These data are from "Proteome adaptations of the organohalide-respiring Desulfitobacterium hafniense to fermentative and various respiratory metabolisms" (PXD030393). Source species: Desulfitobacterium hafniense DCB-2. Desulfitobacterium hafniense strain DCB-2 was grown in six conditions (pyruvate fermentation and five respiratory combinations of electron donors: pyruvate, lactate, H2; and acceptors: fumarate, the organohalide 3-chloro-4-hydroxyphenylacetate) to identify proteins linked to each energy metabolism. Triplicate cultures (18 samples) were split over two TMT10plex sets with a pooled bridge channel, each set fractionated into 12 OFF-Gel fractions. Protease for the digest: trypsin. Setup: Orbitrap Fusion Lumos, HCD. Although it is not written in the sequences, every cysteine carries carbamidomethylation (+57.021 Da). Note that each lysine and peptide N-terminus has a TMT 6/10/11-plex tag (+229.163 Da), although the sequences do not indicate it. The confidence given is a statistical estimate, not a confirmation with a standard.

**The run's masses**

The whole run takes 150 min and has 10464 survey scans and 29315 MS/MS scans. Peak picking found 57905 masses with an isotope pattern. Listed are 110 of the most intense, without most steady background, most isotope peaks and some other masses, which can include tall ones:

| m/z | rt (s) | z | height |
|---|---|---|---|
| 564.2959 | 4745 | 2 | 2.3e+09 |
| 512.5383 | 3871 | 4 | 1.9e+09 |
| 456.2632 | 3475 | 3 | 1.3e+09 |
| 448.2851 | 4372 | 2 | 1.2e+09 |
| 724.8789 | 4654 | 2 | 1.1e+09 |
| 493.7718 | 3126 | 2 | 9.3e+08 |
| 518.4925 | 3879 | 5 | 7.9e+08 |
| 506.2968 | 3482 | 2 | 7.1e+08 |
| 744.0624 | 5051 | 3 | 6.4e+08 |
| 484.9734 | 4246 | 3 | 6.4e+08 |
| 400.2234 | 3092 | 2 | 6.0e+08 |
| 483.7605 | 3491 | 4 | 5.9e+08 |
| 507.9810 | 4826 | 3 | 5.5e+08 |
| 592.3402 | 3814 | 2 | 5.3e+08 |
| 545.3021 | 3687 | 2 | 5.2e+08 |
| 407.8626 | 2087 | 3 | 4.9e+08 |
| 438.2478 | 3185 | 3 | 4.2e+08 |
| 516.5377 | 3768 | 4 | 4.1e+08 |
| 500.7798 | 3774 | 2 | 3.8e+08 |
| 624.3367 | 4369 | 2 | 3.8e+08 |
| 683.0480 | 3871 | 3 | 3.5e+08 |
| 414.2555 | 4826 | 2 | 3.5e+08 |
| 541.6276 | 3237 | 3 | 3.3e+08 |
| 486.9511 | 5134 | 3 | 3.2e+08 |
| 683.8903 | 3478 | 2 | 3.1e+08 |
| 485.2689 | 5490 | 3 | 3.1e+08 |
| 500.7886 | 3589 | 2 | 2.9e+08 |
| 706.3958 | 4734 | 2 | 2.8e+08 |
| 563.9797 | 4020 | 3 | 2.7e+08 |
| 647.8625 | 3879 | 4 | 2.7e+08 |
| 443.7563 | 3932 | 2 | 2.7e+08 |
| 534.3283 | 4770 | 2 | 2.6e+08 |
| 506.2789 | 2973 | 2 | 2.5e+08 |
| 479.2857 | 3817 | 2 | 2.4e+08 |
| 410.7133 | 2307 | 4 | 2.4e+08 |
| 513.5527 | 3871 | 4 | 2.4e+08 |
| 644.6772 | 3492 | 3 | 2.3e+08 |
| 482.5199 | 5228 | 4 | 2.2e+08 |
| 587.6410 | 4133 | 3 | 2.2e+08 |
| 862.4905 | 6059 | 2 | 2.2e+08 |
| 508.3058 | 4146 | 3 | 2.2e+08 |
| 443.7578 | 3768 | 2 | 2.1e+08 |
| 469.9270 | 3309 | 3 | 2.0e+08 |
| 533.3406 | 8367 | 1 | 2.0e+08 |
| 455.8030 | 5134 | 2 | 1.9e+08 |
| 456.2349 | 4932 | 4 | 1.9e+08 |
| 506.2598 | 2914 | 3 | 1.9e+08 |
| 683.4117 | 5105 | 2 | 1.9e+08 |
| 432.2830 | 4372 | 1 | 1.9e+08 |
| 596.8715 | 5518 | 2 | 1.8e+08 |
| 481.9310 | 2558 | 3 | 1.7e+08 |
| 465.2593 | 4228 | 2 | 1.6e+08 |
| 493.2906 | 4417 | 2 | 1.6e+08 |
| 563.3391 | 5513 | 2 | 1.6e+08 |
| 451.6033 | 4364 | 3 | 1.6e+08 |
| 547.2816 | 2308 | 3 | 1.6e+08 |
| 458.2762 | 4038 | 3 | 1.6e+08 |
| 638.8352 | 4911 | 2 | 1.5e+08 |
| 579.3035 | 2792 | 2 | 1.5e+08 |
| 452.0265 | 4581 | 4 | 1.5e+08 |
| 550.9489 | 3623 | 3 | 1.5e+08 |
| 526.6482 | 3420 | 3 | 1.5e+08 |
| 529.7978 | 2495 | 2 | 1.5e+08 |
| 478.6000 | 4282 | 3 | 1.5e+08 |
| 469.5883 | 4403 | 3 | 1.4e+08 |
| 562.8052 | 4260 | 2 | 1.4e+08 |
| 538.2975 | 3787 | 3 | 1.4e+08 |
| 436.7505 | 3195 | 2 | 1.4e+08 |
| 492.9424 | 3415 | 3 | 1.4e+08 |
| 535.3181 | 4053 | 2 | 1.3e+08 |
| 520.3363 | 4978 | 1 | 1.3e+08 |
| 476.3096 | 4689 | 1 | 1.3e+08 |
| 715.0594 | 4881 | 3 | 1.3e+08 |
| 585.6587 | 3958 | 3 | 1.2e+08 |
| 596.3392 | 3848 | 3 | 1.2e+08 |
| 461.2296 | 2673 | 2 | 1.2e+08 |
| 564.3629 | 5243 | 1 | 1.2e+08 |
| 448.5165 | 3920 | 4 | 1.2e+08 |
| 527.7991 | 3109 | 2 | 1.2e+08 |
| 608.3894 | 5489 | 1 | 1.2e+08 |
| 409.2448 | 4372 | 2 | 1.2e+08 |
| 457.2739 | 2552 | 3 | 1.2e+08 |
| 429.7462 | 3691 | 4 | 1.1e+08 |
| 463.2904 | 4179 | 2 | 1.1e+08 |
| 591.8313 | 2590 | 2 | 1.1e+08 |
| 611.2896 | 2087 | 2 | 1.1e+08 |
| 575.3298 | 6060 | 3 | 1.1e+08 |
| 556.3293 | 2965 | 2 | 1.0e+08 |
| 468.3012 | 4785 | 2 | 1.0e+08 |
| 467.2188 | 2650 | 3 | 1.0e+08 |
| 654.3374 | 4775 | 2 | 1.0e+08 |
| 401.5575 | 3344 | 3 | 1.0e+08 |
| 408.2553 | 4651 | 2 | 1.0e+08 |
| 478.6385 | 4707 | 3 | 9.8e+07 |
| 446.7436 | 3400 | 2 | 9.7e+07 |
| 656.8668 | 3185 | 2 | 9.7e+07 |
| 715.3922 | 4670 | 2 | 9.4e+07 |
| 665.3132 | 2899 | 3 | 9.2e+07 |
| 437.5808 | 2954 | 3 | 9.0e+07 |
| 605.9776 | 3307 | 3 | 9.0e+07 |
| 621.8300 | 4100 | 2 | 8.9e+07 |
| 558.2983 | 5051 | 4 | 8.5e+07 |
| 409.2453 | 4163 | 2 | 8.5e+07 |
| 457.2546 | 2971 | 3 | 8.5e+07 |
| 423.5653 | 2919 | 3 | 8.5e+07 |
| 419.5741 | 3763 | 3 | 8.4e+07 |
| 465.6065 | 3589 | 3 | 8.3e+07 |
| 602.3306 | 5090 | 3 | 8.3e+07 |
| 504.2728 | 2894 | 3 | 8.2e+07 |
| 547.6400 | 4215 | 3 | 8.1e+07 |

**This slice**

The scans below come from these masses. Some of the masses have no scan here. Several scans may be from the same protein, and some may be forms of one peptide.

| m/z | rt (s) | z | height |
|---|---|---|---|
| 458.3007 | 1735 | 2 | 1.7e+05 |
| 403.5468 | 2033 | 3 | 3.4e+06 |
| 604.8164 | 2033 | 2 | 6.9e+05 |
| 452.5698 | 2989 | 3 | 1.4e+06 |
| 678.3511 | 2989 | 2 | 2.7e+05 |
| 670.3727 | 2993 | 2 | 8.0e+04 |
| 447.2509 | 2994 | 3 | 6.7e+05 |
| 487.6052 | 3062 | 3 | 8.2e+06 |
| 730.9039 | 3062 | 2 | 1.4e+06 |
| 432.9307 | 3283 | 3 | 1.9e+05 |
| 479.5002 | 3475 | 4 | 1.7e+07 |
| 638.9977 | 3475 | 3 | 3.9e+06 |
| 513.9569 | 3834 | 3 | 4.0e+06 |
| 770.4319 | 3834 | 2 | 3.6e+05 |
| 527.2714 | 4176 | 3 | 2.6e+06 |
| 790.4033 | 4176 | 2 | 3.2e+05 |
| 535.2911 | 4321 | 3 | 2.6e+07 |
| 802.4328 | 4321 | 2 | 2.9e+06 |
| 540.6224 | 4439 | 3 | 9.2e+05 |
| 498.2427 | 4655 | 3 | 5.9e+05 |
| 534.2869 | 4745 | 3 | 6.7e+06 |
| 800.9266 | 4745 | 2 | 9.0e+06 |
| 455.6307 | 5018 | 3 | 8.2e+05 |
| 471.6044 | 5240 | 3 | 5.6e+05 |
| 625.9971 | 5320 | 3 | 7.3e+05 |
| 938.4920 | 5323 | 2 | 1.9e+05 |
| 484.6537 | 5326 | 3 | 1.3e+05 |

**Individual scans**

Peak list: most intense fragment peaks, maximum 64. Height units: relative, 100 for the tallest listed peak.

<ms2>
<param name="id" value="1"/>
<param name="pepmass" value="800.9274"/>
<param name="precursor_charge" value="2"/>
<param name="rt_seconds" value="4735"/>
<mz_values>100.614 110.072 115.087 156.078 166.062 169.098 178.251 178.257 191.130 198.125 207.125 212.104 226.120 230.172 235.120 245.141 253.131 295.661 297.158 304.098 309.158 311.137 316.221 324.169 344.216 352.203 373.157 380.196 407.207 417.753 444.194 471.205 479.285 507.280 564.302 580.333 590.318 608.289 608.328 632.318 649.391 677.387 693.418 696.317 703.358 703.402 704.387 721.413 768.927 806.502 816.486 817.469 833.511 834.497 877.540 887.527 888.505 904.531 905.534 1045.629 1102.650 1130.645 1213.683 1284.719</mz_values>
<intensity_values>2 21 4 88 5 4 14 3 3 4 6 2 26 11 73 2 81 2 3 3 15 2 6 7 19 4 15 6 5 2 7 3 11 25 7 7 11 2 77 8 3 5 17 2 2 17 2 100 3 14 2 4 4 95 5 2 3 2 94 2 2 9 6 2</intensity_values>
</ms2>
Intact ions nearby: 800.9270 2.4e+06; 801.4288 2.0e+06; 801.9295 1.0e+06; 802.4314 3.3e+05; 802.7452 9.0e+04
Top hit: NYTIIAPQM(ox)APH
Match probability: 0.99
Source protein: CoA-substrate-specific enzyme activase (Dhaf_2933, B8FYN3)
Ion assignments:
721.413 → b4
834.497 → b5
905.534 → b6
156.078 → y1
253.131 → y2
608.328 → b3
235.120 → y2-H2O
226.120 → PQ internal
507.280 → b2
110.072 → imm(H)
344.216 → b1
703.402 → b4-H2O
693.418 → a4
373.157 → PQM(ox) internal
806.502 → a5
230.172 → intact tag
590.318 → b3-H2O
479.285 → a2
1130.645 → b8
632.318 → y6-CH4SO
444.194 → APQM(ox) internal
580.333 → a3
324.169 → y3
316.221 → a1
1213.683 → b9-CH4SO
407.207 → y4-CH4SO
877.540 → a6
169.098 → AP internal
198.125 → PQ-CO internal
817.469 → b5-NH3
297.158 → APQ internal
888.505 → b6-NH3
471.205 → y4
768.927 → precursor-CH4SO²⁺
696.317 → y6
1102.650 → a8
703.358 → y7-CH4SO
887.527 → b6-H2O
816.486 → b5-H2O
1284.719 → b10-CH4SO
704.387 → b4-NH3

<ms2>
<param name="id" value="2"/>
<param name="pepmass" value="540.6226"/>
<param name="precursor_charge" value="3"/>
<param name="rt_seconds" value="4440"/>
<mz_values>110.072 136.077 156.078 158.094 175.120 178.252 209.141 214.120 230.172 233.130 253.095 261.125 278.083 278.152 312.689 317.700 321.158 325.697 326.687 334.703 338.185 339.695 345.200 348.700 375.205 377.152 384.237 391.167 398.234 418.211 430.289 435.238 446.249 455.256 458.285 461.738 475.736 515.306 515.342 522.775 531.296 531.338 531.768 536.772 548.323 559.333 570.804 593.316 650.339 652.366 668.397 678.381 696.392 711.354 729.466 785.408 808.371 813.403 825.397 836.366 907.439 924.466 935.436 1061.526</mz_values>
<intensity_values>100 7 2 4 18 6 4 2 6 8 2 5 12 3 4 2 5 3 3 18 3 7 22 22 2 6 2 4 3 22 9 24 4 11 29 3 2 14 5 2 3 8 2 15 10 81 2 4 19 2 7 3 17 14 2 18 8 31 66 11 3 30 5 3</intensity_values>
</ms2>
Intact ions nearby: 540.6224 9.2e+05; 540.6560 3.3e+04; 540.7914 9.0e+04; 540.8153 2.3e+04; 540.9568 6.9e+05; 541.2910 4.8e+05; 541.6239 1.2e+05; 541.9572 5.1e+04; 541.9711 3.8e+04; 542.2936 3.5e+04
Top hit: DITHVNM(diox)LPYR
Match probability: 0.90
Source protein: Oligopeptide/dipeptide ABC transporter, ATPase subunit (Dhaf_3017, B8FZX9)
Ion assignments:
110.072 → imm(H)
559.333 → b3
825.397 → y6
924.466 → y7
458.285 → b2
435.238 → y3
418.211 → y3-NH3
348.700 → b4²⁺
345.200 → b1
175.120 → y1
696.392 → b4
536.772 → b7²⁺
711.354 → y5
278.083 → NM(diox) internal
455.256 → b6²⁺
548.323 → y4
430.289 → a2
808.371 → y6-NH3
531.338 → a3
233.130 → PY-CO internal
668.397 → a4
136.077 → imm(Y)
339.695 → b4-H2O²⁺
230.172 → intact tag
377.152 → VNM(diox) internal
261.125 → PY internal
321.158 → y2-NH3
446.249 → b6-H2O²⁺
593.316 → b8²⁺
391.167 → NM(diox)L internal
158.094 → y1-NH3
338.185 → y2
398.234 → b5²⁺
1061.526 → y8
678.381 → b4-H2O
531.296 → y4-NH3
907.439 → y7-NH3
214.120 → VN internal

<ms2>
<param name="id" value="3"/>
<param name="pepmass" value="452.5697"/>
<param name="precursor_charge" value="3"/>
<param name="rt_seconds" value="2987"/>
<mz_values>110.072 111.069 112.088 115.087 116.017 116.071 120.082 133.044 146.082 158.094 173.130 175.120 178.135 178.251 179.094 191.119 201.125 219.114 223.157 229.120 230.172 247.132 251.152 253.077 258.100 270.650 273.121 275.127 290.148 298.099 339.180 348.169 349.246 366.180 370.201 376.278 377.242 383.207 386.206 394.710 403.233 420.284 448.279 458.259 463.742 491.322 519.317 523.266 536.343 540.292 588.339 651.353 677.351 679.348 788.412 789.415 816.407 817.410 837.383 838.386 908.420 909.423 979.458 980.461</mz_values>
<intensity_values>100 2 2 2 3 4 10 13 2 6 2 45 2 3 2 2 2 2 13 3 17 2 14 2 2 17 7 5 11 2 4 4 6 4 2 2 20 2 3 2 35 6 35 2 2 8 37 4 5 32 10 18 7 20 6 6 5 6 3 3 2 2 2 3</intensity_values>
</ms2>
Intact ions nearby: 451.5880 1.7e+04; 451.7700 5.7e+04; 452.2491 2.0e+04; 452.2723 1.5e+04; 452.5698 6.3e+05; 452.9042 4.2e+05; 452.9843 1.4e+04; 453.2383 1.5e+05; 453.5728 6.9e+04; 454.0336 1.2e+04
Top hit: FAACHHLDR
Match probability: 0.99
Source protein: Oligopeptide/dipeptide ABC transporter, ATPase subunit (Dhaf_3017, B8FZX9)
Ion assignments:
110.072 → imm(H)
175.120 → y1
519.317 → b3
448.279 → b2
403.233 → y3
540.292 → y4
679.348 → b4
377.242 → b1
651.353 → a4
270.650 → y4²⁺
230.172 → intact tag
251.152 → HL internal
223.157 → HL-CO internal
133.044 → imm(C(cam))
290.148 → y2
120.082 → imm(F)
491.322 → a3
273.121 → y2-NH3
677.351 → y5
158.094 → y1-NH3
420.284 → a2
349.246 → a1
789.415 → a5 isotope
788.412 → a5
816.407 → b5
275.127 → HH internal
523.266 → y4-NH3
339.180 → y5²⁺
366.180 → HLD internal
838.386 → y6 isotope
386.206 → y3-NH3
837.383 → y6
229.120 → LD internal
979.458 → y8
112.088 → imm(R-NH3)
247.132 → HH-CO internal
298.099 → CH internal
908.420 → y7
201.125 → LD-CO internal

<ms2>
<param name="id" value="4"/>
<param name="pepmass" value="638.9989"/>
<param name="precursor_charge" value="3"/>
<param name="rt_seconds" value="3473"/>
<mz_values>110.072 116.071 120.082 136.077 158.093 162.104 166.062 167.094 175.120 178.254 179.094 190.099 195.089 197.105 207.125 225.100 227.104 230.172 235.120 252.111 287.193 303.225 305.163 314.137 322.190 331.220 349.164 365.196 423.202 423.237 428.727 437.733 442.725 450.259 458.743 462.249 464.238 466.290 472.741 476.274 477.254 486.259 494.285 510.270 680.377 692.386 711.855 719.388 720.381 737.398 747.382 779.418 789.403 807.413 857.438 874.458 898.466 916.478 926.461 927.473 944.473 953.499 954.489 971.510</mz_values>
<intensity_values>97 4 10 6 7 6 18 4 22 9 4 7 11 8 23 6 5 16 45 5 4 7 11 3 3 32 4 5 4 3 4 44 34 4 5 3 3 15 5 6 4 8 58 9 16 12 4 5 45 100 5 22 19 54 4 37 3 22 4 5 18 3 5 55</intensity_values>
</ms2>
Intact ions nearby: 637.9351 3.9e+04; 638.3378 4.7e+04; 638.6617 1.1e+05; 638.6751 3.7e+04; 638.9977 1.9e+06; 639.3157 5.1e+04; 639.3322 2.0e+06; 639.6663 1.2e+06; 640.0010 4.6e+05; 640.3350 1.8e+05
Top hit: TYPESHPHGGISTFR
Match probability: 0.99
Source protein: S-adenosylmethionine decarboxylase proenzyme (speD, B8G177)
Ion assignments:
737.398 → y7
110.072 → imm(H)
494.285 → b2
971.510 → y9
807.413 → b5
235.120 → HP internal
720.381 → b4
437.733 → y8²⁺
874.458 → y8
331.220 → b1
207.125 → HP-CO internal
779.418 → a5
175.120 → y1
916.478 → a6
789.403 → b5-H2O
944.473 → b6
680.377 → y6
230.172 → intact tag
466.290 → a2
692.386 → a4
305.163 → y2-NH3
195.089 → HG internal
120.082 → imm(F)
510.270 → y4
486.259 → y9²⁺
197.105 → SH-CO internal
303.225 → a1
158.093 → y1-NH3
476.274 → b2-H2O
136.077 → imm(Y)
225.100 → SH internal
252.111 → HGG internal
954.489 → y9-NH3
719.388 → y7-H2O
365.196 → HGGI internal
472.741 → b6²⁺
227.104 → PE internal
167.094 → HG-CO internal
926.461 → b6-H2O
477.254 → y9-H2O²⁺
349.164 → PHGG internal
428.727 → y8-H2O²⁺
857.438 → y8-NH3
953.499 → y9-H2O
314.137 → PES internal
423.237 → y3
462.249 → PHGGI internal
322.190 → y2

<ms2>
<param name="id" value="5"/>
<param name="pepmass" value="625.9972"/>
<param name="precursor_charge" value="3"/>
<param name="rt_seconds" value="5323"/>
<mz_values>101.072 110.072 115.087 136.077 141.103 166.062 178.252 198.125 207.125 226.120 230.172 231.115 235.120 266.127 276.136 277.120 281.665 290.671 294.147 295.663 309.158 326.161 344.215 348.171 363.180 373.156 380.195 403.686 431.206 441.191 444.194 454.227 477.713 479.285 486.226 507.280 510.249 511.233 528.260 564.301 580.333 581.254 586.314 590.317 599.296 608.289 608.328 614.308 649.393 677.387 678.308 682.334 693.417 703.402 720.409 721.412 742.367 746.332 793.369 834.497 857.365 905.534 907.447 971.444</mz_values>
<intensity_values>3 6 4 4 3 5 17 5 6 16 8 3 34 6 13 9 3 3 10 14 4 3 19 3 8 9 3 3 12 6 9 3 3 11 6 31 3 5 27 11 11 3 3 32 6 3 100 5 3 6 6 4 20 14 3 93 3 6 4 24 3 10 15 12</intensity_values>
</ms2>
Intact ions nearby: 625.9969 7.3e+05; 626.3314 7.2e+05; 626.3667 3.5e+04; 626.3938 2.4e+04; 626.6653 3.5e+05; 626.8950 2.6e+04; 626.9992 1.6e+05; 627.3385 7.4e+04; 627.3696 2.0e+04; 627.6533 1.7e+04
Against scan 1, this peptide measures about 275.13 Da heavier. Recurring here: that scan's b1, b2, b3, b4, b5 and b6. Moved by the same mass: scan 1's y1 to 431.206 (y3 here), y2 to 528.260 (y4 here), y3 to 599.296 (y5 here), y4 to 746.332 (y6 here), y6 to 971.444 (y8 here).
Top hit: NYTIIAPQM(ox)APHQF
Match probability: 0.99
Source protein: CoA-substrate-specific enzyme activase (Dhaf_2933, B8FYN3)
Ion assignments:
608.328 → b3
721.412 → b4
235.120 → PH internal
590.317 → b3-H2O
507.280 → b2
528.260 → y4
834.497 → b5
693.417 → a4
344.215 → b1
226.120 → PQ internal
907.447 → y8-CH4SO
703.402 → b4-H2O
276.136 → y2-H2O
431.206 → y3
971.444 → y8
479.285 → a2
580.333 → a3
905.534 → b6
294.147 → y2
444.194 → APQM(ox) internal
373.156 → PQM(ox) internal
277.120 → y2-NH3
363.180 → PHQ internal
230.172 → intact tag
207.125 → PH-CO internal
110.072 → imm(H)
266.127 → HQ internal
599.296 → y5
746.332 → y6
678.308 → PQM(ox)APH internal
486.226 → y8²⁺
198.125 → PQ-CO internal
511.233 → y4-NH3
682.334 → y6-CH4SO
136.077 → imm(Y)
857.365 → y7-NH3
510.249 → y4-H2O
101.072 → imm(Q)
454.227 → y8-CH4SO²⁺
477.713 → y8-NH3²⁺

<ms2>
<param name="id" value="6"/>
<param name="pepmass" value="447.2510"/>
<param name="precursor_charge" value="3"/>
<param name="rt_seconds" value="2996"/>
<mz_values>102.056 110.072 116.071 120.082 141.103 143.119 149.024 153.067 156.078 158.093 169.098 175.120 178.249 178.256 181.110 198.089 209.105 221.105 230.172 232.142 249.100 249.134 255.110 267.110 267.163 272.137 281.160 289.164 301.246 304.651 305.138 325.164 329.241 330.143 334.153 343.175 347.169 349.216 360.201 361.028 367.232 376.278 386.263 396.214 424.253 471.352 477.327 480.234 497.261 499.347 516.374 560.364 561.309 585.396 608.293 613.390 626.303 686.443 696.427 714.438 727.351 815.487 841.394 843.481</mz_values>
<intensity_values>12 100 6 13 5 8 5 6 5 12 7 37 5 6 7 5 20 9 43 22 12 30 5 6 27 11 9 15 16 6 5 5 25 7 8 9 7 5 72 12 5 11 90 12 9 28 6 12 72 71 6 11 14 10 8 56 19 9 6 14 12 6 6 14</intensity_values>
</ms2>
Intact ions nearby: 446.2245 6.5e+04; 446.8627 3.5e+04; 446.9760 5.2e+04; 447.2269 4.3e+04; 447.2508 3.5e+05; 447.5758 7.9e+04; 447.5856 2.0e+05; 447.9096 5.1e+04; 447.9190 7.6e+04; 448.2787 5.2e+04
Top hit: VGLNTEHANR
Match probability: 0.99
Source protein: Oligopeptide/dipeptide ABC transporter, ATPase subunit (Dhaf_3017, B8FZX9)
Ion assignments:
110.072 → imm(H)
386.263 → b2
360.201 → y3
497.261 → y4
499.347 → b3
613.390 → b4
230.172 → intact tag
175.120 → y1
249.134 → y4²⁺
471.352 → a3
329.241 → b1
209.105 → HA internal
626.303 → y5
301.246 → a1
289.164 → y2
714.438 → b5
843.481 → b6
158.093 → y1-NH3
480.234 → y4-NH3
727.351 → y6
102.056 → imm(E)
249.100 → EH-H2O internal
272.137 → y2-NH3
585.396 → a4
686.443 → a5
343.175 → y3-NH3
608.293 → y5-H2O
181.110 → HA-CO internal
696.427 → b5-H2O
304.651 → y5-H2O²⁺
267.110 → EH internal
815.487 → a6
841.394 → y7

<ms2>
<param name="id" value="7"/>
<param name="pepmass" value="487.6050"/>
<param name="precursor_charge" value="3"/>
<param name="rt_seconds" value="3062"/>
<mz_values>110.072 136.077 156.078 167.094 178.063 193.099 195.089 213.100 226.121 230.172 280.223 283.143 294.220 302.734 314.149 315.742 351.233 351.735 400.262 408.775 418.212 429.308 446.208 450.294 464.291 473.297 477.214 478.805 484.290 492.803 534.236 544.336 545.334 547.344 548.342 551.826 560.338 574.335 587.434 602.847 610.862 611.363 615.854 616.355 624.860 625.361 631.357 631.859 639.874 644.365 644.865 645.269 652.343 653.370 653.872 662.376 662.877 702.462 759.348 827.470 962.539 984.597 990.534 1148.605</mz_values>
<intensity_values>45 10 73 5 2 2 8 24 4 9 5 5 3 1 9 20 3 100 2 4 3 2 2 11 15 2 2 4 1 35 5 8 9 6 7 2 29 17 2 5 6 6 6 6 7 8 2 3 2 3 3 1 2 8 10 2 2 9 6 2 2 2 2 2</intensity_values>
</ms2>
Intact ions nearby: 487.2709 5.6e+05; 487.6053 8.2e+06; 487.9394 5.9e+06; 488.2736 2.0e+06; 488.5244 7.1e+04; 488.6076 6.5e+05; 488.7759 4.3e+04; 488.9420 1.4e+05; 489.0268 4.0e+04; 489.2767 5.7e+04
Top hit: KDPQGYTGH
Match probability: 0.99
Source protein: CoA-substrate-specific enzyme activase (Dhaf_2933, B8FYN3)
Ion assignments:
351.735 → b2²⁺
156.078 → y1
110.072 → imm(H)
492.803 → b5²⁺
213.100 → y2
574.335 → b6²⁺
464.291 → b4²⁺
136.077 → imm(Y)
653.872 → b8²⁺ isotope
230.172 → intact tag
702.462 → b2
314.149 → y3
653.370 → b8²⁺
195.089 → y2-H2O
625.361 → b7²⁺ isotope
624.860 → b7²⁺
616.355 → b7-H2O²⁺ isotope
759.348 → y7
615.854 → b7-H2O²⁺
534.236 → y5
283.143 → PQG internal
226.121 → PQ internal
294.220 → b1²⁺
644.865 → b8-H2O²⁺ isotope
644.365 → b8-H2O²⁺
400.262 → b3²⁺
984.597 → b5
446.208 → PQGY internal
587.434 → b1
477.214 → y4
645.269 → y6-NH3
484.290 → b5-NH3²⁺

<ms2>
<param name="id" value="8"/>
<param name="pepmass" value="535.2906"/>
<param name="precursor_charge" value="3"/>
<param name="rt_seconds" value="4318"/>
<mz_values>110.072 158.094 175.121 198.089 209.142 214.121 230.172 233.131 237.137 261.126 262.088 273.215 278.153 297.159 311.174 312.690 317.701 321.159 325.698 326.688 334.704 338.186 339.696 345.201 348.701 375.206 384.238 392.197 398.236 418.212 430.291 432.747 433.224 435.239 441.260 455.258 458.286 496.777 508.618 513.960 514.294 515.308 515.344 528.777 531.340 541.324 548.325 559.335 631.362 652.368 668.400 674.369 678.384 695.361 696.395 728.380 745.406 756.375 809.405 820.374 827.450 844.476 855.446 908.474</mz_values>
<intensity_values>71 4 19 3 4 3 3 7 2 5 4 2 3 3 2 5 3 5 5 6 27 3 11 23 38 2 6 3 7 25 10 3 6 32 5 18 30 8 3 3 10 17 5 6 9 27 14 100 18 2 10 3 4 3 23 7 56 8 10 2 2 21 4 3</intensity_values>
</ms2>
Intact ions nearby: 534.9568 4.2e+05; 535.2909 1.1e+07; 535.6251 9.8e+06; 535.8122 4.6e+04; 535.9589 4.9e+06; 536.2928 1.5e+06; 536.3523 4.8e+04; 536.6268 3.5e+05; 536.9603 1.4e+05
Compared with scan 2, this peptide measures about 16.00 Da lighter. Shared peaks include that scan's b4, b4²⁺, b5²⁺, b6²⁺, y1, y2, y3 and y4. Shifted by that mass, divided by the ion's charge: that scan's b7²⁺ to 528.777, y5 to 695.361, y6 to 809.405, y7 to 908.474.
Top hit: DITHVNM(ox)LPYR
Match probability: 0.99
Source protein: Oligopeptide/dipeptide ABC transporter, ATPase subunit (Dhaf_3017, B8FZX9)
Ion assignments:
559.335 → b3
110.072 → imm(H)
745.406 → y6-CH4SO
348.701 → b4²⁺
435.239 → y3
458.286 → b2
541.324 → b3-H2O
418.212 → y3-NH3
345.201 → b1
696.395 → b4
844.476 → y7-CH4SO
175.121 → y1
455.258 → b6²⁺
631.362 → y5-CH4SO
548.325 → y4
339.696 → b4-H2O²⁺
430.291 → a2
668.400 → a4
809.405 → y6
531.340 → a3
398.236 → b5²⁺
233.131 → PY-CO internal
528.777 → b7²⁺
321.159 → y2-NH3
261.126 → PY internal
209.142 → HV-CO internal
678.384 → b4-H2O
158.094 → y1-NH3
262.088 → NM(ox) internal
338.186 → y2
695.361 → y5
513.960 → precursor-CH4SO³⁺
908.474 → y7
214.121 → VN internal
230.172 → intact tag
237.137 → HV internal

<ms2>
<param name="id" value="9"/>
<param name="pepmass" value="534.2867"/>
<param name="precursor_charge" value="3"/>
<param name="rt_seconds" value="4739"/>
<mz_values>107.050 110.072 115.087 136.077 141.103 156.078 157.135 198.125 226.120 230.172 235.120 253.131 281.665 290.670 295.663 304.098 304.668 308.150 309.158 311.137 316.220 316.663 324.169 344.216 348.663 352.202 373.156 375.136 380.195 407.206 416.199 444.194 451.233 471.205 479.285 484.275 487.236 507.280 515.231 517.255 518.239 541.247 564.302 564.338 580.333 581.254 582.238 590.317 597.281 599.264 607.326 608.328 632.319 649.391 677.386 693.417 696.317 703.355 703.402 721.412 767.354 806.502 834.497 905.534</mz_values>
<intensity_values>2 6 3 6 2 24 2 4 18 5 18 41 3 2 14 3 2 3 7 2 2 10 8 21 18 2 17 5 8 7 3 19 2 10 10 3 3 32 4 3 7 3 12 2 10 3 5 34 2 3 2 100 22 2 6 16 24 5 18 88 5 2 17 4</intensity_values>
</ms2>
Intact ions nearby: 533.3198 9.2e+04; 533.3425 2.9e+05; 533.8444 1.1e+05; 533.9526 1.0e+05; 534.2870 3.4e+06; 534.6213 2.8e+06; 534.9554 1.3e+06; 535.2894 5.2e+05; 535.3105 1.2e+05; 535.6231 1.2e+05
The same neutral mass as scan 1, at another charge and at about the same time. Recurring here: scan 1's b4, b5, b6, y1, y2, y3, y4 and y6.
Top hit: NYTIIAPQM(ox)APH
Match probability: 0.99
Source protein: CoA-substrate-specific enzyme activase (Dhaf_2933, B8FYN3)
Ion assignments:
608.328 → b3
721.412 → b4
253.131 → y2
590.317 → b3-H2O
507.280 → b2
156.078 → y1
696.317 → y6
632.319 → y6-CH4SO
344.216 → b1
444.194 → APQM(ox) internal
226.120 → PQ internal
348.663 → y6²⁺
703.402 → b4-H2O
235.120 → y2-H2O
373.156 → PQM(ox) internal
834.497 → b5
693.417 → a4
316.663 → y6-CH4SO²⁺
580.333 → a3
471.205 → y4
479.285 → a2
324.169 → y3
407.206 → y4-CH4SO
110.072 → imm(H)
136.077 → imm(Y)
230.172 → intact tag
767.354 → y7
582.238 → y5-NH3
703.355 → y7-CH4SO
905.534 → b6
198.125 → PQ-CO internal
599.264 → y5
541.247 → PQM(ox)AP internal
806.502 → a5
316.220 → a1

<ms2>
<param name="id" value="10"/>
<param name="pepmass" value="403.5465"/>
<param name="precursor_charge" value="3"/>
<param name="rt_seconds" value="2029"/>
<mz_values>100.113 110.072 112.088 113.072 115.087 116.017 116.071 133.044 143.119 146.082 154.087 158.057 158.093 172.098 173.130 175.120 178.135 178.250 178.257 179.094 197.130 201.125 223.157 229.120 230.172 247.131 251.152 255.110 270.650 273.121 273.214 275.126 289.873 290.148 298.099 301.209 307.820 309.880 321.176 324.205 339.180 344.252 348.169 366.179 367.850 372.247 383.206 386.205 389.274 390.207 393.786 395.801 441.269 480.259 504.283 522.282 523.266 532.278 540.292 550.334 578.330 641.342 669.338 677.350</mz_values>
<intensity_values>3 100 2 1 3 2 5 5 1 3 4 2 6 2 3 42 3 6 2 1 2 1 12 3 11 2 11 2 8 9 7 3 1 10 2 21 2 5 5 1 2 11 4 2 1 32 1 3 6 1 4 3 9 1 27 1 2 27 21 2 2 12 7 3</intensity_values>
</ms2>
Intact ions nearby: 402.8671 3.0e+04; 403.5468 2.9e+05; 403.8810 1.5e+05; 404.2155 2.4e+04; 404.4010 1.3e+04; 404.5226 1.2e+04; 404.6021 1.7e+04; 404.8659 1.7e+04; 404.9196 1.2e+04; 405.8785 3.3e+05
Relative to scan 3, the neutral mass is about 147.07 Da lighter. Shared peaks include scan 3's y1, y2, y4, y4²⁺, y5 and y5²⁺. Shifted by that mass: that scan's b2 to 301.209 (b1 here), b3 to 372.247 (b2 here), b4 to 532.278 (b3 here), b5 to 669.338 (b4 here).
Top hit: AACHHLDR
Match probability: 0.99
Source protein: Oligopeptide/dipeptide ABC transporter, ATPase subunit (Dhaf_3017, B8FZX9)
Ion assignments:
110.072 → imm(H)
175.120 → y1
372.247 → b2
504.283 → a3
532.278 → b3
301.209 → b1
540.292 → y4
223.157 → HL-CO internal
641.342 → a4
230.172 → intact tag
344.252 → a2
251.152 → HL internal
290.148 → y2
273.121 → y2-NH3
270.650 → y4²⁺
669.338 → b4
273.214 → a1
158.093 → y1-NH3
133.044 → imm(C(cam))
386.205 → y3-NH3
677.350 → y5
229.120 → LD internal
275.126 → HH internal
366.179 → HLD internal
523.266 → y4-NH3
339.180 → y5²⁺
112.088 → imm(R-NH3)
298.099 → CH internal
247.131 → HH-CO internal
201.125 → LD-CO internal
522.282 → y4-H2O

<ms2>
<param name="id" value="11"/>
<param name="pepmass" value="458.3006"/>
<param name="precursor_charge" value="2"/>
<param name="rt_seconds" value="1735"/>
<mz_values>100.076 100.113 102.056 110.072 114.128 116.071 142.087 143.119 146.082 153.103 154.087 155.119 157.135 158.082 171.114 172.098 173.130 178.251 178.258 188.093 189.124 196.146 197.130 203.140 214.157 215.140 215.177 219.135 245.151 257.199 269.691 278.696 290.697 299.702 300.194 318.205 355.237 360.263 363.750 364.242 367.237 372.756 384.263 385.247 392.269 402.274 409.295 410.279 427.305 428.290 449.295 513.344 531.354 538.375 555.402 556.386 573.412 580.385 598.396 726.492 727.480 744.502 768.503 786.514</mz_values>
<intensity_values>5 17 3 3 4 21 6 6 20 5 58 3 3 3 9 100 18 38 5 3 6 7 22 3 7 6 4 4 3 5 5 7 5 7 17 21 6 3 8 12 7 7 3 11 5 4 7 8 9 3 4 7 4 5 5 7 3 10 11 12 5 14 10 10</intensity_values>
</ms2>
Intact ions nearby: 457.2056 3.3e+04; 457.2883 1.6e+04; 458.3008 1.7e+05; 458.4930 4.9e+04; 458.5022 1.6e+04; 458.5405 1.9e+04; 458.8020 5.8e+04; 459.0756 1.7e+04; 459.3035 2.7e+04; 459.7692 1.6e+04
Top hit: no reliable match

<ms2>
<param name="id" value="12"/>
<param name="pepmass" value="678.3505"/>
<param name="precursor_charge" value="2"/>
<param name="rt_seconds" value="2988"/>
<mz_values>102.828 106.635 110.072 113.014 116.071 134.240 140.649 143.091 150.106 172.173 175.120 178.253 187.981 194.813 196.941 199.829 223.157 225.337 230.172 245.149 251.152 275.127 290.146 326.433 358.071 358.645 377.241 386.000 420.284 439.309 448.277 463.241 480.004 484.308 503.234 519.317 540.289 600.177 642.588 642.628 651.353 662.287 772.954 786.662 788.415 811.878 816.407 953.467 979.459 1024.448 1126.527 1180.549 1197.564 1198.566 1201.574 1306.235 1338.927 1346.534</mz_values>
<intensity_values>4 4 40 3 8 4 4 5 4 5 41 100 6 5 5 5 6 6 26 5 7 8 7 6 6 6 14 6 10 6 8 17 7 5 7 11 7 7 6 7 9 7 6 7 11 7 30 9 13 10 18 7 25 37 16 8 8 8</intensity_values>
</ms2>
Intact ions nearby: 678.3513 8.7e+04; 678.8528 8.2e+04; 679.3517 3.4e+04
Same neutral mass as scan 3, in a different charge state and at about the same time. Shared peaks include that scan's b1, b2, b3, b5, y1, y2, y4 and y8.
Top hit: FAACHHLDR
Match probability: 0.99
Source protein: Oligopeptide/dipeptide ABC transporter, ATPase subunit (Dhaf_3017, B8FZX9)
Ion assignments:
175.120 → y1
110.072 → imm(H)
816.407 → b5
230.172 → intact tag
377.241 → b1
979.459 → y8
788.415 → a5
519.317 → b3
420.284 → a2
953.467 → b6
448.277 → b2
540.289 → y4
290.146 → y2

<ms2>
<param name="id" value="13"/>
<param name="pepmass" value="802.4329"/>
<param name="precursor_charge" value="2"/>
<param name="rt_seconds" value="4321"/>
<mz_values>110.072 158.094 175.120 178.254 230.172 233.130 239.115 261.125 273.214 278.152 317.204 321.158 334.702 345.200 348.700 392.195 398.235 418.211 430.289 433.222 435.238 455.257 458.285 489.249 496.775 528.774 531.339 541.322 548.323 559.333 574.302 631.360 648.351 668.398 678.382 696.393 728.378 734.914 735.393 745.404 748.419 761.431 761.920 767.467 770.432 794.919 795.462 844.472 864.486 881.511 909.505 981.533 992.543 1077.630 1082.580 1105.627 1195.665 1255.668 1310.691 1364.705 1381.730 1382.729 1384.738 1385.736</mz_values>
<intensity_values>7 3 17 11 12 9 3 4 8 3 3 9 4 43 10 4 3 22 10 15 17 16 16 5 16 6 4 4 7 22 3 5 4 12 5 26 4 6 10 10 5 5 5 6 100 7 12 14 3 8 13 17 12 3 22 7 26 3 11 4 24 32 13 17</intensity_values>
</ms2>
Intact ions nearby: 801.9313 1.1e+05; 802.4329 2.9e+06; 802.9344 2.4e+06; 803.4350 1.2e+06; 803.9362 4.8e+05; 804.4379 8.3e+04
The same neutral mass as scan 8, at another charge and at about the same time. Shared peaks include that scan's b3, b4, b5²⁺, b6²⁺, b7²⁺, y1, y3 and y4.
Top hit: DITHVNM(ox)LPYR
Match probability: 0.99
Source protein: Oligopeptide/dipeptide ABC transporter, ATPase subunit (Dhaf_3017, B8FZX9)
Ion assignments:
770.432 → precursor-CH4SO²⁺
345.200 → b1
696.393 → b4
1195.665 → y10-CH4SO
1082.580 → y9-CH4SO
559.333 → b3
418.211 → y3-NH3
435.238 → y3
981.533 → y8-CH4SO
175.120 → y1
458.285 → b2
455.257 → b6²⁺
844.472 → y7-CH4SO
909.505 → b6
992.543 → b7-CH4SO
795.462 → b5
668.398 → a4
230.172 → intact tag
745.404 → y6-CH4SO
430.289 → a2
321.158 → y2-NH3
881.511 → a6
548.323 → y4
110.072 → imm(H)
1105.627 → b8-CH4SO
767.467 → a5
528.774 → b7²⁺
631.360 → y5-CH4SO
678.382 → b4-H2O
541.322 → b3-H2O
531.339 → a3
317.204 → a1
158.094 → y1-NH3
398.235 → b5²⁺

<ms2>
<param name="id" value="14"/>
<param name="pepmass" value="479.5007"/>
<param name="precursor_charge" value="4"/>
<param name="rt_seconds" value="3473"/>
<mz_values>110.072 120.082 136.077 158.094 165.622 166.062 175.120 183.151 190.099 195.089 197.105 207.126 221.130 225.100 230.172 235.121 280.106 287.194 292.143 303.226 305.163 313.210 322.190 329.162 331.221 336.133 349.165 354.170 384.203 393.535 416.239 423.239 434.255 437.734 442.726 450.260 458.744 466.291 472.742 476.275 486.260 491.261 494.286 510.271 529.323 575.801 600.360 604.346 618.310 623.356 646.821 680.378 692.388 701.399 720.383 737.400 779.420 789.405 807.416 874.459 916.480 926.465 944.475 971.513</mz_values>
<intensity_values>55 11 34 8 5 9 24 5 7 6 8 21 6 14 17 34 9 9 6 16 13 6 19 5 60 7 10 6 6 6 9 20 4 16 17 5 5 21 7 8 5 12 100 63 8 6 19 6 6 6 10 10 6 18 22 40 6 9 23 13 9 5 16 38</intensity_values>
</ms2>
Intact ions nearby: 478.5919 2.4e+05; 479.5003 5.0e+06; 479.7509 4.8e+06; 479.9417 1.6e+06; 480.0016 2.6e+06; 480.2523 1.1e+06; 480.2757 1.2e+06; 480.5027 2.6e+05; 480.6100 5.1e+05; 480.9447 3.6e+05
Same neutral mass as scan 4, in a different charge state and at about the same time. Shared peaks include that scan's y3, y4, y6, y7, y8, y8²⁺, y9 and y9²⁺.
Top hit: TYPESHPHGGISTFR
Match probability: 0.99
Source protein: S-adenosylmethionine decarboxylase proenzyme (speD, B8G177)
Ion assignments:
494.286 → b2
510.271 → y4
331.221 → b1
110.072 → imm(H)
737.400 → y7
971.513 → y9
235.121 → HP internal
136.077 → imm(Y)
175.120 → y1
807.416 → b5
720.383 → b4
466.291 → a2
207.126 → HP-CO internal
423.239 → y3
322.190 → y2
230.172 → intact tag
944.475 → b6
303.226 → a1
437.734 → y8²⁺
225.100 → SH internal
305.163 → y2-NH3
874.459 → y8
120.082 → imm(F)
646.821 → b10²⁺
349.165 → PHGG internal
680.378 → y6
916.480 → a6
789.405 → b5-H2O
197.105 → SH-CO internal
158.094 → y1-NH3
476.275 → b2-H2O
472.742 → b6²⁺
292.143 → PHG internal
692.388 → a4
195.089 → HG internal
779.420 → a5
393.535 → b8³⁺
623.356 → y5
618.310 → b9²⁺
486.260 → y9²⁺
926.465 → b6-H2O

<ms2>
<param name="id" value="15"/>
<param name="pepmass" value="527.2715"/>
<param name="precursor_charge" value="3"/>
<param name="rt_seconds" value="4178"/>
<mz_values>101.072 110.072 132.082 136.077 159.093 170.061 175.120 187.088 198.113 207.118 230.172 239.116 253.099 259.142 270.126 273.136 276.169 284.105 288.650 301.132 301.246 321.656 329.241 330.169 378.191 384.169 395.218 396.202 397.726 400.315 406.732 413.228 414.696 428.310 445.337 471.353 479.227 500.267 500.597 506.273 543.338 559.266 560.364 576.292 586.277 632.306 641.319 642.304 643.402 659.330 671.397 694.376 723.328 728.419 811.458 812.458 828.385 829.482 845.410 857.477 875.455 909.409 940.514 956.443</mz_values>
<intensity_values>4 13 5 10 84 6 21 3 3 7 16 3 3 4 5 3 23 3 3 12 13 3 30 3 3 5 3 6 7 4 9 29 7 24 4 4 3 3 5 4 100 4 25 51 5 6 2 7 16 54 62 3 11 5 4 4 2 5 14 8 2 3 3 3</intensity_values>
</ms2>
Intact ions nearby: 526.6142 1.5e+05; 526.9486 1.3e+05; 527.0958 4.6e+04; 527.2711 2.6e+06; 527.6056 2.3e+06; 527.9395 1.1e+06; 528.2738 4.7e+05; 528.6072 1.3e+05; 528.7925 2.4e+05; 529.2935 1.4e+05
Top hit: VVDQWM(ox)YHTR
Match probability: 0.99
Source protein: CoA-substrate-specific enzyme activase (Dhaf_2933, B8FYN3)
Ion assignments:
543.338 → b3
159.093 → imm(W)
671.397 → b4
659.330 → y5-CH4SO
576.292 → y4
329.241 → b1
413.228 → y3
428.310 → b2
276.169 → y2
175.120 → y1
230.172 → intact tag
643.402 → a4
845.410 → y6-CH4SO
301.246 → a1
110.072 → imm(H)
301.132 → YH internal
723.328 → y5
136.077 → imm(Y)
857.477 → b5
207.118 → y3²⁺
396.202 → y3-NH3
829.482 → a5
101.072 → imm(Q)
559.266 → y4-NH3
400.315 → a2
259.142 → y2-NH3
239.116 → HT internal
940.514 → b6-CH4SO
395.218 → y3-H2O
273.136 → YH-CO internal
288.650 → y4²⁺
909.409 → y6
198.113 → y3-H2O²⁺

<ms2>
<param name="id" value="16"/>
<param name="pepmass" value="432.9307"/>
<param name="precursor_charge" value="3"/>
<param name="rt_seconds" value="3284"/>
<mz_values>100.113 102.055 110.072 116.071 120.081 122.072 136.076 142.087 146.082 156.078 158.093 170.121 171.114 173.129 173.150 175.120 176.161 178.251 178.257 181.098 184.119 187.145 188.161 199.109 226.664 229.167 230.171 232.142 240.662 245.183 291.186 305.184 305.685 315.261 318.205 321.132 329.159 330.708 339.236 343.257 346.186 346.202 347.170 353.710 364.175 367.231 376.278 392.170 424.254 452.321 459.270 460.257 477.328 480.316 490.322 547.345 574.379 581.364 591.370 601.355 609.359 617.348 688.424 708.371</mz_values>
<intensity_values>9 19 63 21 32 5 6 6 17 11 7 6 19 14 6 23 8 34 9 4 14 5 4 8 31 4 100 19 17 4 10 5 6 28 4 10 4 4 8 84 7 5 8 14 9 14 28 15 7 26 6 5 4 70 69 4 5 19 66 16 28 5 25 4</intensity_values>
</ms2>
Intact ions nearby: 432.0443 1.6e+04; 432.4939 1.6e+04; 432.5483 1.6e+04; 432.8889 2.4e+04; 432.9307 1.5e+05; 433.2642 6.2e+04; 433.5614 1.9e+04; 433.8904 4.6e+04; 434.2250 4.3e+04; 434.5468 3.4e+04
Top hit: LHEPTGGK
Match probability: 0.98
Source protein: Oligopeptide/dipeptide ABC transporter, ATPase subunit (Dhaf_3017, B8FZX9)
Ion assignments:
230.171 → intact tag
343.257 → b1
480.316 → b2
490.322 → y3
591.370 → y4
110.072 → imm(H)
609.359 → b3
315.261 → a1
376.278 → y1
452.321 → a2
688.424 → y5
102.055 → imm(E)
171.114 → PT-CO internal
581.364 → a3
240.662 → b2²⁺
353.710 → b4²⁺
199.109 → PT internal
305.184 → b3²⁺
181.098 → PT-H2O internal

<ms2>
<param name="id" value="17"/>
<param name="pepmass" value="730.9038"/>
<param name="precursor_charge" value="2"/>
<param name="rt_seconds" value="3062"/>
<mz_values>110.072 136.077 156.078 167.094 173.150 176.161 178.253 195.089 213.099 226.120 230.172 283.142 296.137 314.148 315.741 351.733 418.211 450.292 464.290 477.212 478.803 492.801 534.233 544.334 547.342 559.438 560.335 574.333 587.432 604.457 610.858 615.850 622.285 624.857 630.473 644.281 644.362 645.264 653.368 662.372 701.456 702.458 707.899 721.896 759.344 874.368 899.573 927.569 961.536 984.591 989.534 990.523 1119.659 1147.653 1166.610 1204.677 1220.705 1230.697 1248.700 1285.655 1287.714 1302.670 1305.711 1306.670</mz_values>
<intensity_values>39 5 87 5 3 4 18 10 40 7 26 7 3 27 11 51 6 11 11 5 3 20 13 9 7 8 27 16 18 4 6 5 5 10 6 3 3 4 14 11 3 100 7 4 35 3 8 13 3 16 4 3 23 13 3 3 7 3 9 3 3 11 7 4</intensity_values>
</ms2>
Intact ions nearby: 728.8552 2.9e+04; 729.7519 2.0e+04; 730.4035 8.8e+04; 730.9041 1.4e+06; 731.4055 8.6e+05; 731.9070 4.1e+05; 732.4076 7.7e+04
Same neutral mass as scan 7, at another charge and at about the same time. Recurring here: that scan's b7²⁺, b8²⁺, y1, y2, y3, y4, y5 and y7.
Top hit: KDPQGYTGH
Match probability: 0.99
Source protein: CoA-substrate-specific enzyme activase (Dhaf_2933, B8FYN3)
Ion assignments:
702.458 → b2
156.078 → y1
213.099 → y2
110.072 → imm(H)
759.344 → y7
314.148 → y3
230.172 → intact tag
1119.659 → a6
492.801 → b5²⁺
587.432 → b1
574.333 → b6²⁺
984.591 → b5
653.368 → b8²⁺
534.233 → y5
1147.653 → b6
927.569 → b4
464.290 → b4²⁺
195.089 → y2-H2O
624.857 → b7²⁺
1248.700 → b7
899.573 → a4
559.438 → a1
283.142 → PQG internal
1220.705 → a7
226.120 → PQ internal
136.077 → imm(Y)
477.212 → y4
615.850 → b7-H2O²⁺
721.896 → precursor-H2O²⁺
645.264 → y6-NH3
874.368 → y8
1287.714 → b8-H2O
296.137 → y3-H2O
1230.697 → b7-H2O
644.281 → y6-H2O
644.362 → b8-H2O²⁺

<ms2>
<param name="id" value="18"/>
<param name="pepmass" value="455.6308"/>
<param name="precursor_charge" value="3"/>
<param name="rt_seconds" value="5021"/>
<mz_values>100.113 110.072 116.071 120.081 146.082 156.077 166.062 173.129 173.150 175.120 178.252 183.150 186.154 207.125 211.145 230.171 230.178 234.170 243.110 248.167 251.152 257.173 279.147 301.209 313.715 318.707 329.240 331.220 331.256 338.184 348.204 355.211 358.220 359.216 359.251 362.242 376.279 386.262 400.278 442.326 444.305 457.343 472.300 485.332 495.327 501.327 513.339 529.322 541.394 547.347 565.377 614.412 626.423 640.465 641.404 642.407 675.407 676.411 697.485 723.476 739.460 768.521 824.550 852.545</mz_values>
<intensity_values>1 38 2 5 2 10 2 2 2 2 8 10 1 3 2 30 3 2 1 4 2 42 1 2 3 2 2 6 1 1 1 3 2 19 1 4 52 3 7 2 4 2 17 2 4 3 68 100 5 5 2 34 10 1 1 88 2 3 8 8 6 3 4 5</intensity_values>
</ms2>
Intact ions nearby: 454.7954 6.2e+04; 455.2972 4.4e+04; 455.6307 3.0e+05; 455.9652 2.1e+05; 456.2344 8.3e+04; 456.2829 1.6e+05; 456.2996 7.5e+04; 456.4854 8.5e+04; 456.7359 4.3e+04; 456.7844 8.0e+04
Top hit: ELGLPIHK
Match probability: 0.99
Source protein: uroporphyrinogen-III C-methyltransferase (Dhaf_0701, B8FVX9)
Ion assignments:
529.322 → b3
642.407 → b4
513.339 → y2
376.279 → y1
257.173 → y2²⁺
110.072 → imm(H)
614.412 → a4
230.171 → intact tag
359.216 → b1
472.300 → b2
183.150 → LP-CO internal
626.423 → y3
723.476 → y4
739.460 → b5
331.220 → a1
852.545 → b6
444.305 → a2
362.242 → y4²⁺
824.550 → a6
495.327 → y7-NH3²⁺
313.715 → y3²⁺
501.327 → a3
251.152 → IH internal
211.145 → LP internal
359.251 → y1-NH3
348.204 → PIH internal

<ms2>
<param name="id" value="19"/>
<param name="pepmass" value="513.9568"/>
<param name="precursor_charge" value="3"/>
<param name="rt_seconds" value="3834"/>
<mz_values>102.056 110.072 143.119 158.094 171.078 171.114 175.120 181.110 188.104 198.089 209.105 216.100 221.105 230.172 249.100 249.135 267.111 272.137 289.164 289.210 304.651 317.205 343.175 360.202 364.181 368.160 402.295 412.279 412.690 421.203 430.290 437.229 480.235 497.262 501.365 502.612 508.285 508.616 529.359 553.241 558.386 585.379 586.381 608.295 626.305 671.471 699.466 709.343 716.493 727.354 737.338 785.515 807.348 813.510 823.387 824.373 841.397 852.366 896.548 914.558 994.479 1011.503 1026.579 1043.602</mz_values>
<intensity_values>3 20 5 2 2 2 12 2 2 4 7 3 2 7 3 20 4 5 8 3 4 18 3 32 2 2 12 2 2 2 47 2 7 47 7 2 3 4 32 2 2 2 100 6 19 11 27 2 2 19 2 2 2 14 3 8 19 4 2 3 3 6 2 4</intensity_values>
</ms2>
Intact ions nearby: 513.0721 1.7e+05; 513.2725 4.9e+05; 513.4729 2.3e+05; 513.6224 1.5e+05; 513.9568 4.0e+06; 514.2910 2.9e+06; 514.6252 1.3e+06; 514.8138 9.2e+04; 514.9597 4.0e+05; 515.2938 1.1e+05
Relative to scan 6, this peptide measures about 200.12 Da heavier. Recurring here: scan 6's y1, y2, y3, y4, y4²⁺, y5, y6 and y7. Moved by the same mass: that scan's b1 to 529.359 (b3 here), b2 to 586.381 (b4 here), b3 to 699.466 (b5 here), b4 to 813.510 (b6 here), b5 to 914.558 (b7 here).
Top hit: SLVGLNTEHANR
Match probability: 0.99
Source protein: Oligopeptide/dipeptide ABC transporter, ATPase subunit (Dhaf_3017, B8FZX9)
Ion assignments:
586.381 → b4
430.290 → b2
497.262 → y4
360.202 → y3
529.359 → b3
699.466 → b5
110.072 → imm(H)
249.135 → y4²⁺
626.305 → y5
727.354 → y6
841.397 → y7
317.205 → b1
813.510 → b6
175.120 → y1
402.295 → a2
671.471 → a5
824.373 → y7-NH3
289.164 → y2
209.105 → HA internal
230.172 → intact tag
480.235 → y4-NH3
501.365 → a3
608.295 → y5-H2O
1011.503 → y9
143.119 → GL-CO internal
272.137 → y2-NH3
1043.602 → b8
267.111 → EH internal
198.089 → NT-H2O internal
508.616 → precursor-NH3³⁺ isotope
304.651 → y5-H2O²⁺
249.100 → EH-H2O internal
994.479 → y9-NH3
823.387 → y7-H2O
343.175 → y3-NH3
508.285 → precursor-NH3³⁺
216.100 → NT internal
102.056 → imm(E)
914.558 → b7
289.210 → a1
364.181 → y6²⁺
158.094 → y1-NH3
181.110 → HA-CO internal
896.548 → b7-H2O
558.386 → a4
785.515 → a6
412.279 → b2-H2O
188.104 → NT-CO internal
368.160 → TEH internal
709.343 → y6-H2O
1026.579 → b8-NH3
171.114 → GL internal
421.203 → y7²⁺
412.690 → y7-NH3²⁺

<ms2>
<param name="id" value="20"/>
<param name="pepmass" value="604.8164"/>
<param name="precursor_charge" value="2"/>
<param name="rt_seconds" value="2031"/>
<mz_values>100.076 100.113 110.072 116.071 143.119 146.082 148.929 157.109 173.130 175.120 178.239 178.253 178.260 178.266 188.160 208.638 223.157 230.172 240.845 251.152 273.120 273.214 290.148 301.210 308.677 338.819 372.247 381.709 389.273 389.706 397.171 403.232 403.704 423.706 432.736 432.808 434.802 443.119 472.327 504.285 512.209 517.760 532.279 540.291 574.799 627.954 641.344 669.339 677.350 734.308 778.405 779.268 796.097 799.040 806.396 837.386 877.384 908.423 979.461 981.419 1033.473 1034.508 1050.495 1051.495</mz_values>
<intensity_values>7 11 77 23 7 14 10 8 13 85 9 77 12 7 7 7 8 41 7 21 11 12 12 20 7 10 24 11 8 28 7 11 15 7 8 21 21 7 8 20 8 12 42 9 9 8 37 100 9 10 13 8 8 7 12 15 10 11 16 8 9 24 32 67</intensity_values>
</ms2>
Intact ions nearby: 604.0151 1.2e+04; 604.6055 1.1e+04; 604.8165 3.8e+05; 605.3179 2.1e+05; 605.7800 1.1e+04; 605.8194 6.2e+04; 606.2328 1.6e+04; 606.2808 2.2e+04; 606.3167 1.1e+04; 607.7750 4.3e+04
The same neutral mass as scan 10, in a different charge state and at about the same time. Shared peaks include scan 10's b1, b2, b3, b4, y1, y2, y4 and y5.
Top hit: AACHHLDR
Match probability: 0.99
Source protein: Oligopeptide/dipeptide ABC transporter, ATPase subunit (Dhaf_3017, B8FZX9)
Ion assignments:
669.339 → b4
175.120 → y1
110.072 → imm(H)
532.279 → b3
230.172 → intact tag
641.344 → a4
1034.508 → b7
372.247 → b2
251.152 → HL internal
301.210 → b1
504.285 → a3
837.386 → y6
403.704 → b5²⁺
778.405 → a5
273.214 → a1
517.760 → b7²⁺
806.396 → b5
290.148 → y2
908.423 → y7
273.120 → y2-NH3
403.232 → y3
677.350 → y5
540.291 → y4
157.109 → y1-H2O
223.157 → HL-CO internal

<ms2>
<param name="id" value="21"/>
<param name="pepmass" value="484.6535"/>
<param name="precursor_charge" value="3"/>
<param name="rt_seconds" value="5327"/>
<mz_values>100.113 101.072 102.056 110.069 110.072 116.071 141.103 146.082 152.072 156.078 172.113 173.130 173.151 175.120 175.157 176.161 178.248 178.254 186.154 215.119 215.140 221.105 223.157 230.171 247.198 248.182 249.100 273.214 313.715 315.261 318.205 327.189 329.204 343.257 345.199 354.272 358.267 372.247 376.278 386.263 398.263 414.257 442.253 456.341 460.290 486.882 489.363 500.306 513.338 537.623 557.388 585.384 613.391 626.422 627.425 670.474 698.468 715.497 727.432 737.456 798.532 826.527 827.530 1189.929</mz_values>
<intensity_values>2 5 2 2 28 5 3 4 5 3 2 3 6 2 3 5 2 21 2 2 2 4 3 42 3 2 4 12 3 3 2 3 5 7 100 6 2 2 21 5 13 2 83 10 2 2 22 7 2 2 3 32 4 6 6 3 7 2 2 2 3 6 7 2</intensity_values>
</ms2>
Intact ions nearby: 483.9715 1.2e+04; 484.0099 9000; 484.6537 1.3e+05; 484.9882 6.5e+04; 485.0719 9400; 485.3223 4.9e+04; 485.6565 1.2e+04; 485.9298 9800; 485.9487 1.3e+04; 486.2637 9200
Top hit: LLEIQHLK
Match probability: 0.99
Source protein: Oligopeptide/dipeptide ABC transporter, ATPase subunit (Dhaf_3017, B8FZX9)
Ion assignments:
230.171 → intact tag
585.384 → b3
110.072 → imm(H)
489.363 → y2
376.278 → y1
456.341 → b2
343.257 → b1
698.468 → b4
826.527 → b5
626.422 → y3
101.072 → imm(Q)
313.715 → y3²⁺
557.388 → a3
315.261 → a1
798.532 → a5
670.474 → a4
358.267 → y1-H2O
102.056 → imm(E)
737.456 → y4-NH3

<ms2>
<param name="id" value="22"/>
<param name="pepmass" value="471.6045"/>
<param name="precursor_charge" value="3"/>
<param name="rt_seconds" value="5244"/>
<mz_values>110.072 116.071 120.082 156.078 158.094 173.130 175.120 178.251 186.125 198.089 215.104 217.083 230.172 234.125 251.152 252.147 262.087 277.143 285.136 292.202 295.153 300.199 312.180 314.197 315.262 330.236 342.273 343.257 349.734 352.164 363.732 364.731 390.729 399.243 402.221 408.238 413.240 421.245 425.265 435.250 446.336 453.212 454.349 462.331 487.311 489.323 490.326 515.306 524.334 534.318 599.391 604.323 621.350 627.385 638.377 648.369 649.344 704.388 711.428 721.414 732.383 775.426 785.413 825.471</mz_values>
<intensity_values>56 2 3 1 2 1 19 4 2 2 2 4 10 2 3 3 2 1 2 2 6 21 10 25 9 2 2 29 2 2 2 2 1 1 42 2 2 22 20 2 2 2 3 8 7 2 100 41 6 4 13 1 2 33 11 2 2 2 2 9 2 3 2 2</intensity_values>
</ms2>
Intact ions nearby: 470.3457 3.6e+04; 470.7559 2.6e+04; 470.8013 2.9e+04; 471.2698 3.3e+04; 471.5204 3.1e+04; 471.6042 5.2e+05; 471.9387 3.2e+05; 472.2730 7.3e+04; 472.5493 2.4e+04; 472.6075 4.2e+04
Top hit: GDLLM(ox)NVLHR
Match probability: 0.99
Source protein: CoA-substrate-specific enzyme activase (Dhaf_2933, B8FYN3)
Ion assignments:
110.072 → imm(H)
402.221 → b2
515.306 → b3
425.265 → y3
175.120 → y1
638.377 → y5
230.172 → intact tag
312.180 → y2
721.414 → y6-CH4SO
487.311 → a3
524.334 → y4
295.153 → y2-NH3
775.426 → b5
408.238 → y3-NH3
711.428 → b5-CH4SO
158.094 → y1-NH3
825.471 → b6-CH4SO
785.413 → y6
621.350 → y5-NH3

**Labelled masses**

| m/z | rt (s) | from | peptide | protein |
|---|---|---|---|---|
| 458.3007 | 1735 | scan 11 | unknown | - |
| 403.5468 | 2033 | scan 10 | AACHHLDR | Oligopeptide/dipeptide ABC transporter, ATPase subunit (B8FZX9) |
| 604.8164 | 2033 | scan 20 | AACHHLDR | Oligopeptide/dipeptide ABC transporter, ATPase subunit (B8FZX9) |
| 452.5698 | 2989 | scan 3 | FAACHHLDR | Oligopeptide/dipeptide ABC transporter, ATPase subunit (B8FZX9) |
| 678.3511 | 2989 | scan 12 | FAACHHLDR | Oligopeptide/dipeptide ABC transporter, ATPase subunit (B8FZX9) |
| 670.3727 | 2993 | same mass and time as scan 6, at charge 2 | VGLNTEHANR | Oligopeptide/dipeptide ABC transporter, ATPase subunit (B8FZX9) |
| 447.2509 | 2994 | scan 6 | VGLNTEHANR | Oligopeptide/dipeptide ABC transporter, ATPase subunit (B8FZX9) |
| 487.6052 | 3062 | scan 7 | KDPQGYTGH | CoA-substrate-specific enzyme activase (B8FYN3) |
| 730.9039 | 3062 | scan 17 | KDPQGYTGH | CoA-substrate-specific enzyme activase (B8FYN3) |
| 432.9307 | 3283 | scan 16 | LHEPTGGK | Oligopeptide/dipeptide ABC transporter, ATPase subunit (B8FZX9) |
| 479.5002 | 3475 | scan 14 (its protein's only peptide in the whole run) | TYPESHPHGGISTFR | speD (rests on one peptide) |
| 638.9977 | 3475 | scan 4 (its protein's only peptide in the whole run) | TYPESHPHGGISTFR | speD (rests on one peptide) |
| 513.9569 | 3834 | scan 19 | SLVGLNTEHANR | Oligopeptide/dipeptide ABC transporter, ATPase subunit (B8FZX9) |
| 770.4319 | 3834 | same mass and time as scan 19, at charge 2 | SLVGLNTEHANR | Oligopeptide/dipeptide ABC transporter, ATPase subunit (B8FZX9) |
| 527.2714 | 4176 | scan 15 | VVDQWM(ox)YHTR | CoA-substrate-specific enzyme activase (B8FYN3) |
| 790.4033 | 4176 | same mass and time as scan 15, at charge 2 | VVDQWM(ox)YHTR | CoA-substrate-specific enzyme activase (B8FYN3) |
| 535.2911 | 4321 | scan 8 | DITHVNM(ox)LPYR | Oligopeptide/dipeptide ABC transporter, ATPase subunit (B8FZX9) |
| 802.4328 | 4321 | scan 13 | DITHVNM(ox)LPYR | Oligopeptide/dipeptide ABC transporter, ATPase subunit (B8FZX9) |
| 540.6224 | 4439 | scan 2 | DITHVNM(diox)LPYR | Oligopeptide/dipeptide ABC transporter, ATPase subunit (B8FZX9) |
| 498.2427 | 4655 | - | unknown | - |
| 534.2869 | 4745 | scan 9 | NYTIIAPQM(ox)APH | CoA-substrate-specific enzyme activase (B8FYN3) |
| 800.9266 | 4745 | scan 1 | NYTIIAPQM(ox)APH | CoA-substrate-specific enzyme activase (B8FYN3) |
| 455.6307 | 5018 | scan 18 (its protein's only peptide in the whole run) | ELGLPIHK | uroporphyrinogen-III C-methyltransferase (B8FVX9) (rests on one peptide) |
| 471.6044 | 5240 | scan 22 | GDLLM(ox)NVLHR | CoA-substrate-specific enzyme activase (B8FYN3) |
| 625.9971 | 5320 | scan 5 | NYTIIAPQM(ox)APHQF | CoA-substrate-specific enzyme activase (B8FYN3) |
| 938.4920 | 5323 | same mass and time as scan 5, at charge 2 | NYTIIAPQM(ox)APHQF | CoA-substrate-specific enzyme activase (B8FYN3) |
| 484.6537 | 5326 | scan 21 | LLEIQHLK | Oligopeptide/dipeptide ABC transporter, ATPase subunit (B8FZX9) |

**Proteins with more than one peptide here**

- Scans 1, 5, 7, 9, 15, 17 and 22: 5 peptides of CoA-substrate-specific enzyme activase (Dhaf_2933, B8FYN3). These scans cover residues 311-319, 903-912, 1011-1024 and 1150-1159 of its 1415 residues.
- Scans 2, 3, 6, 8, 10, 12, 13, 16, 19, 20 and 21: 7 peptides of Oligopeptide/dipeptide ABC transporter, ATPase subunit (Dhaf_3017, B8FZX9). These scans cover residues 7-14, 66-73, 80-90, 139-150 and 316-324 of its 326 residues.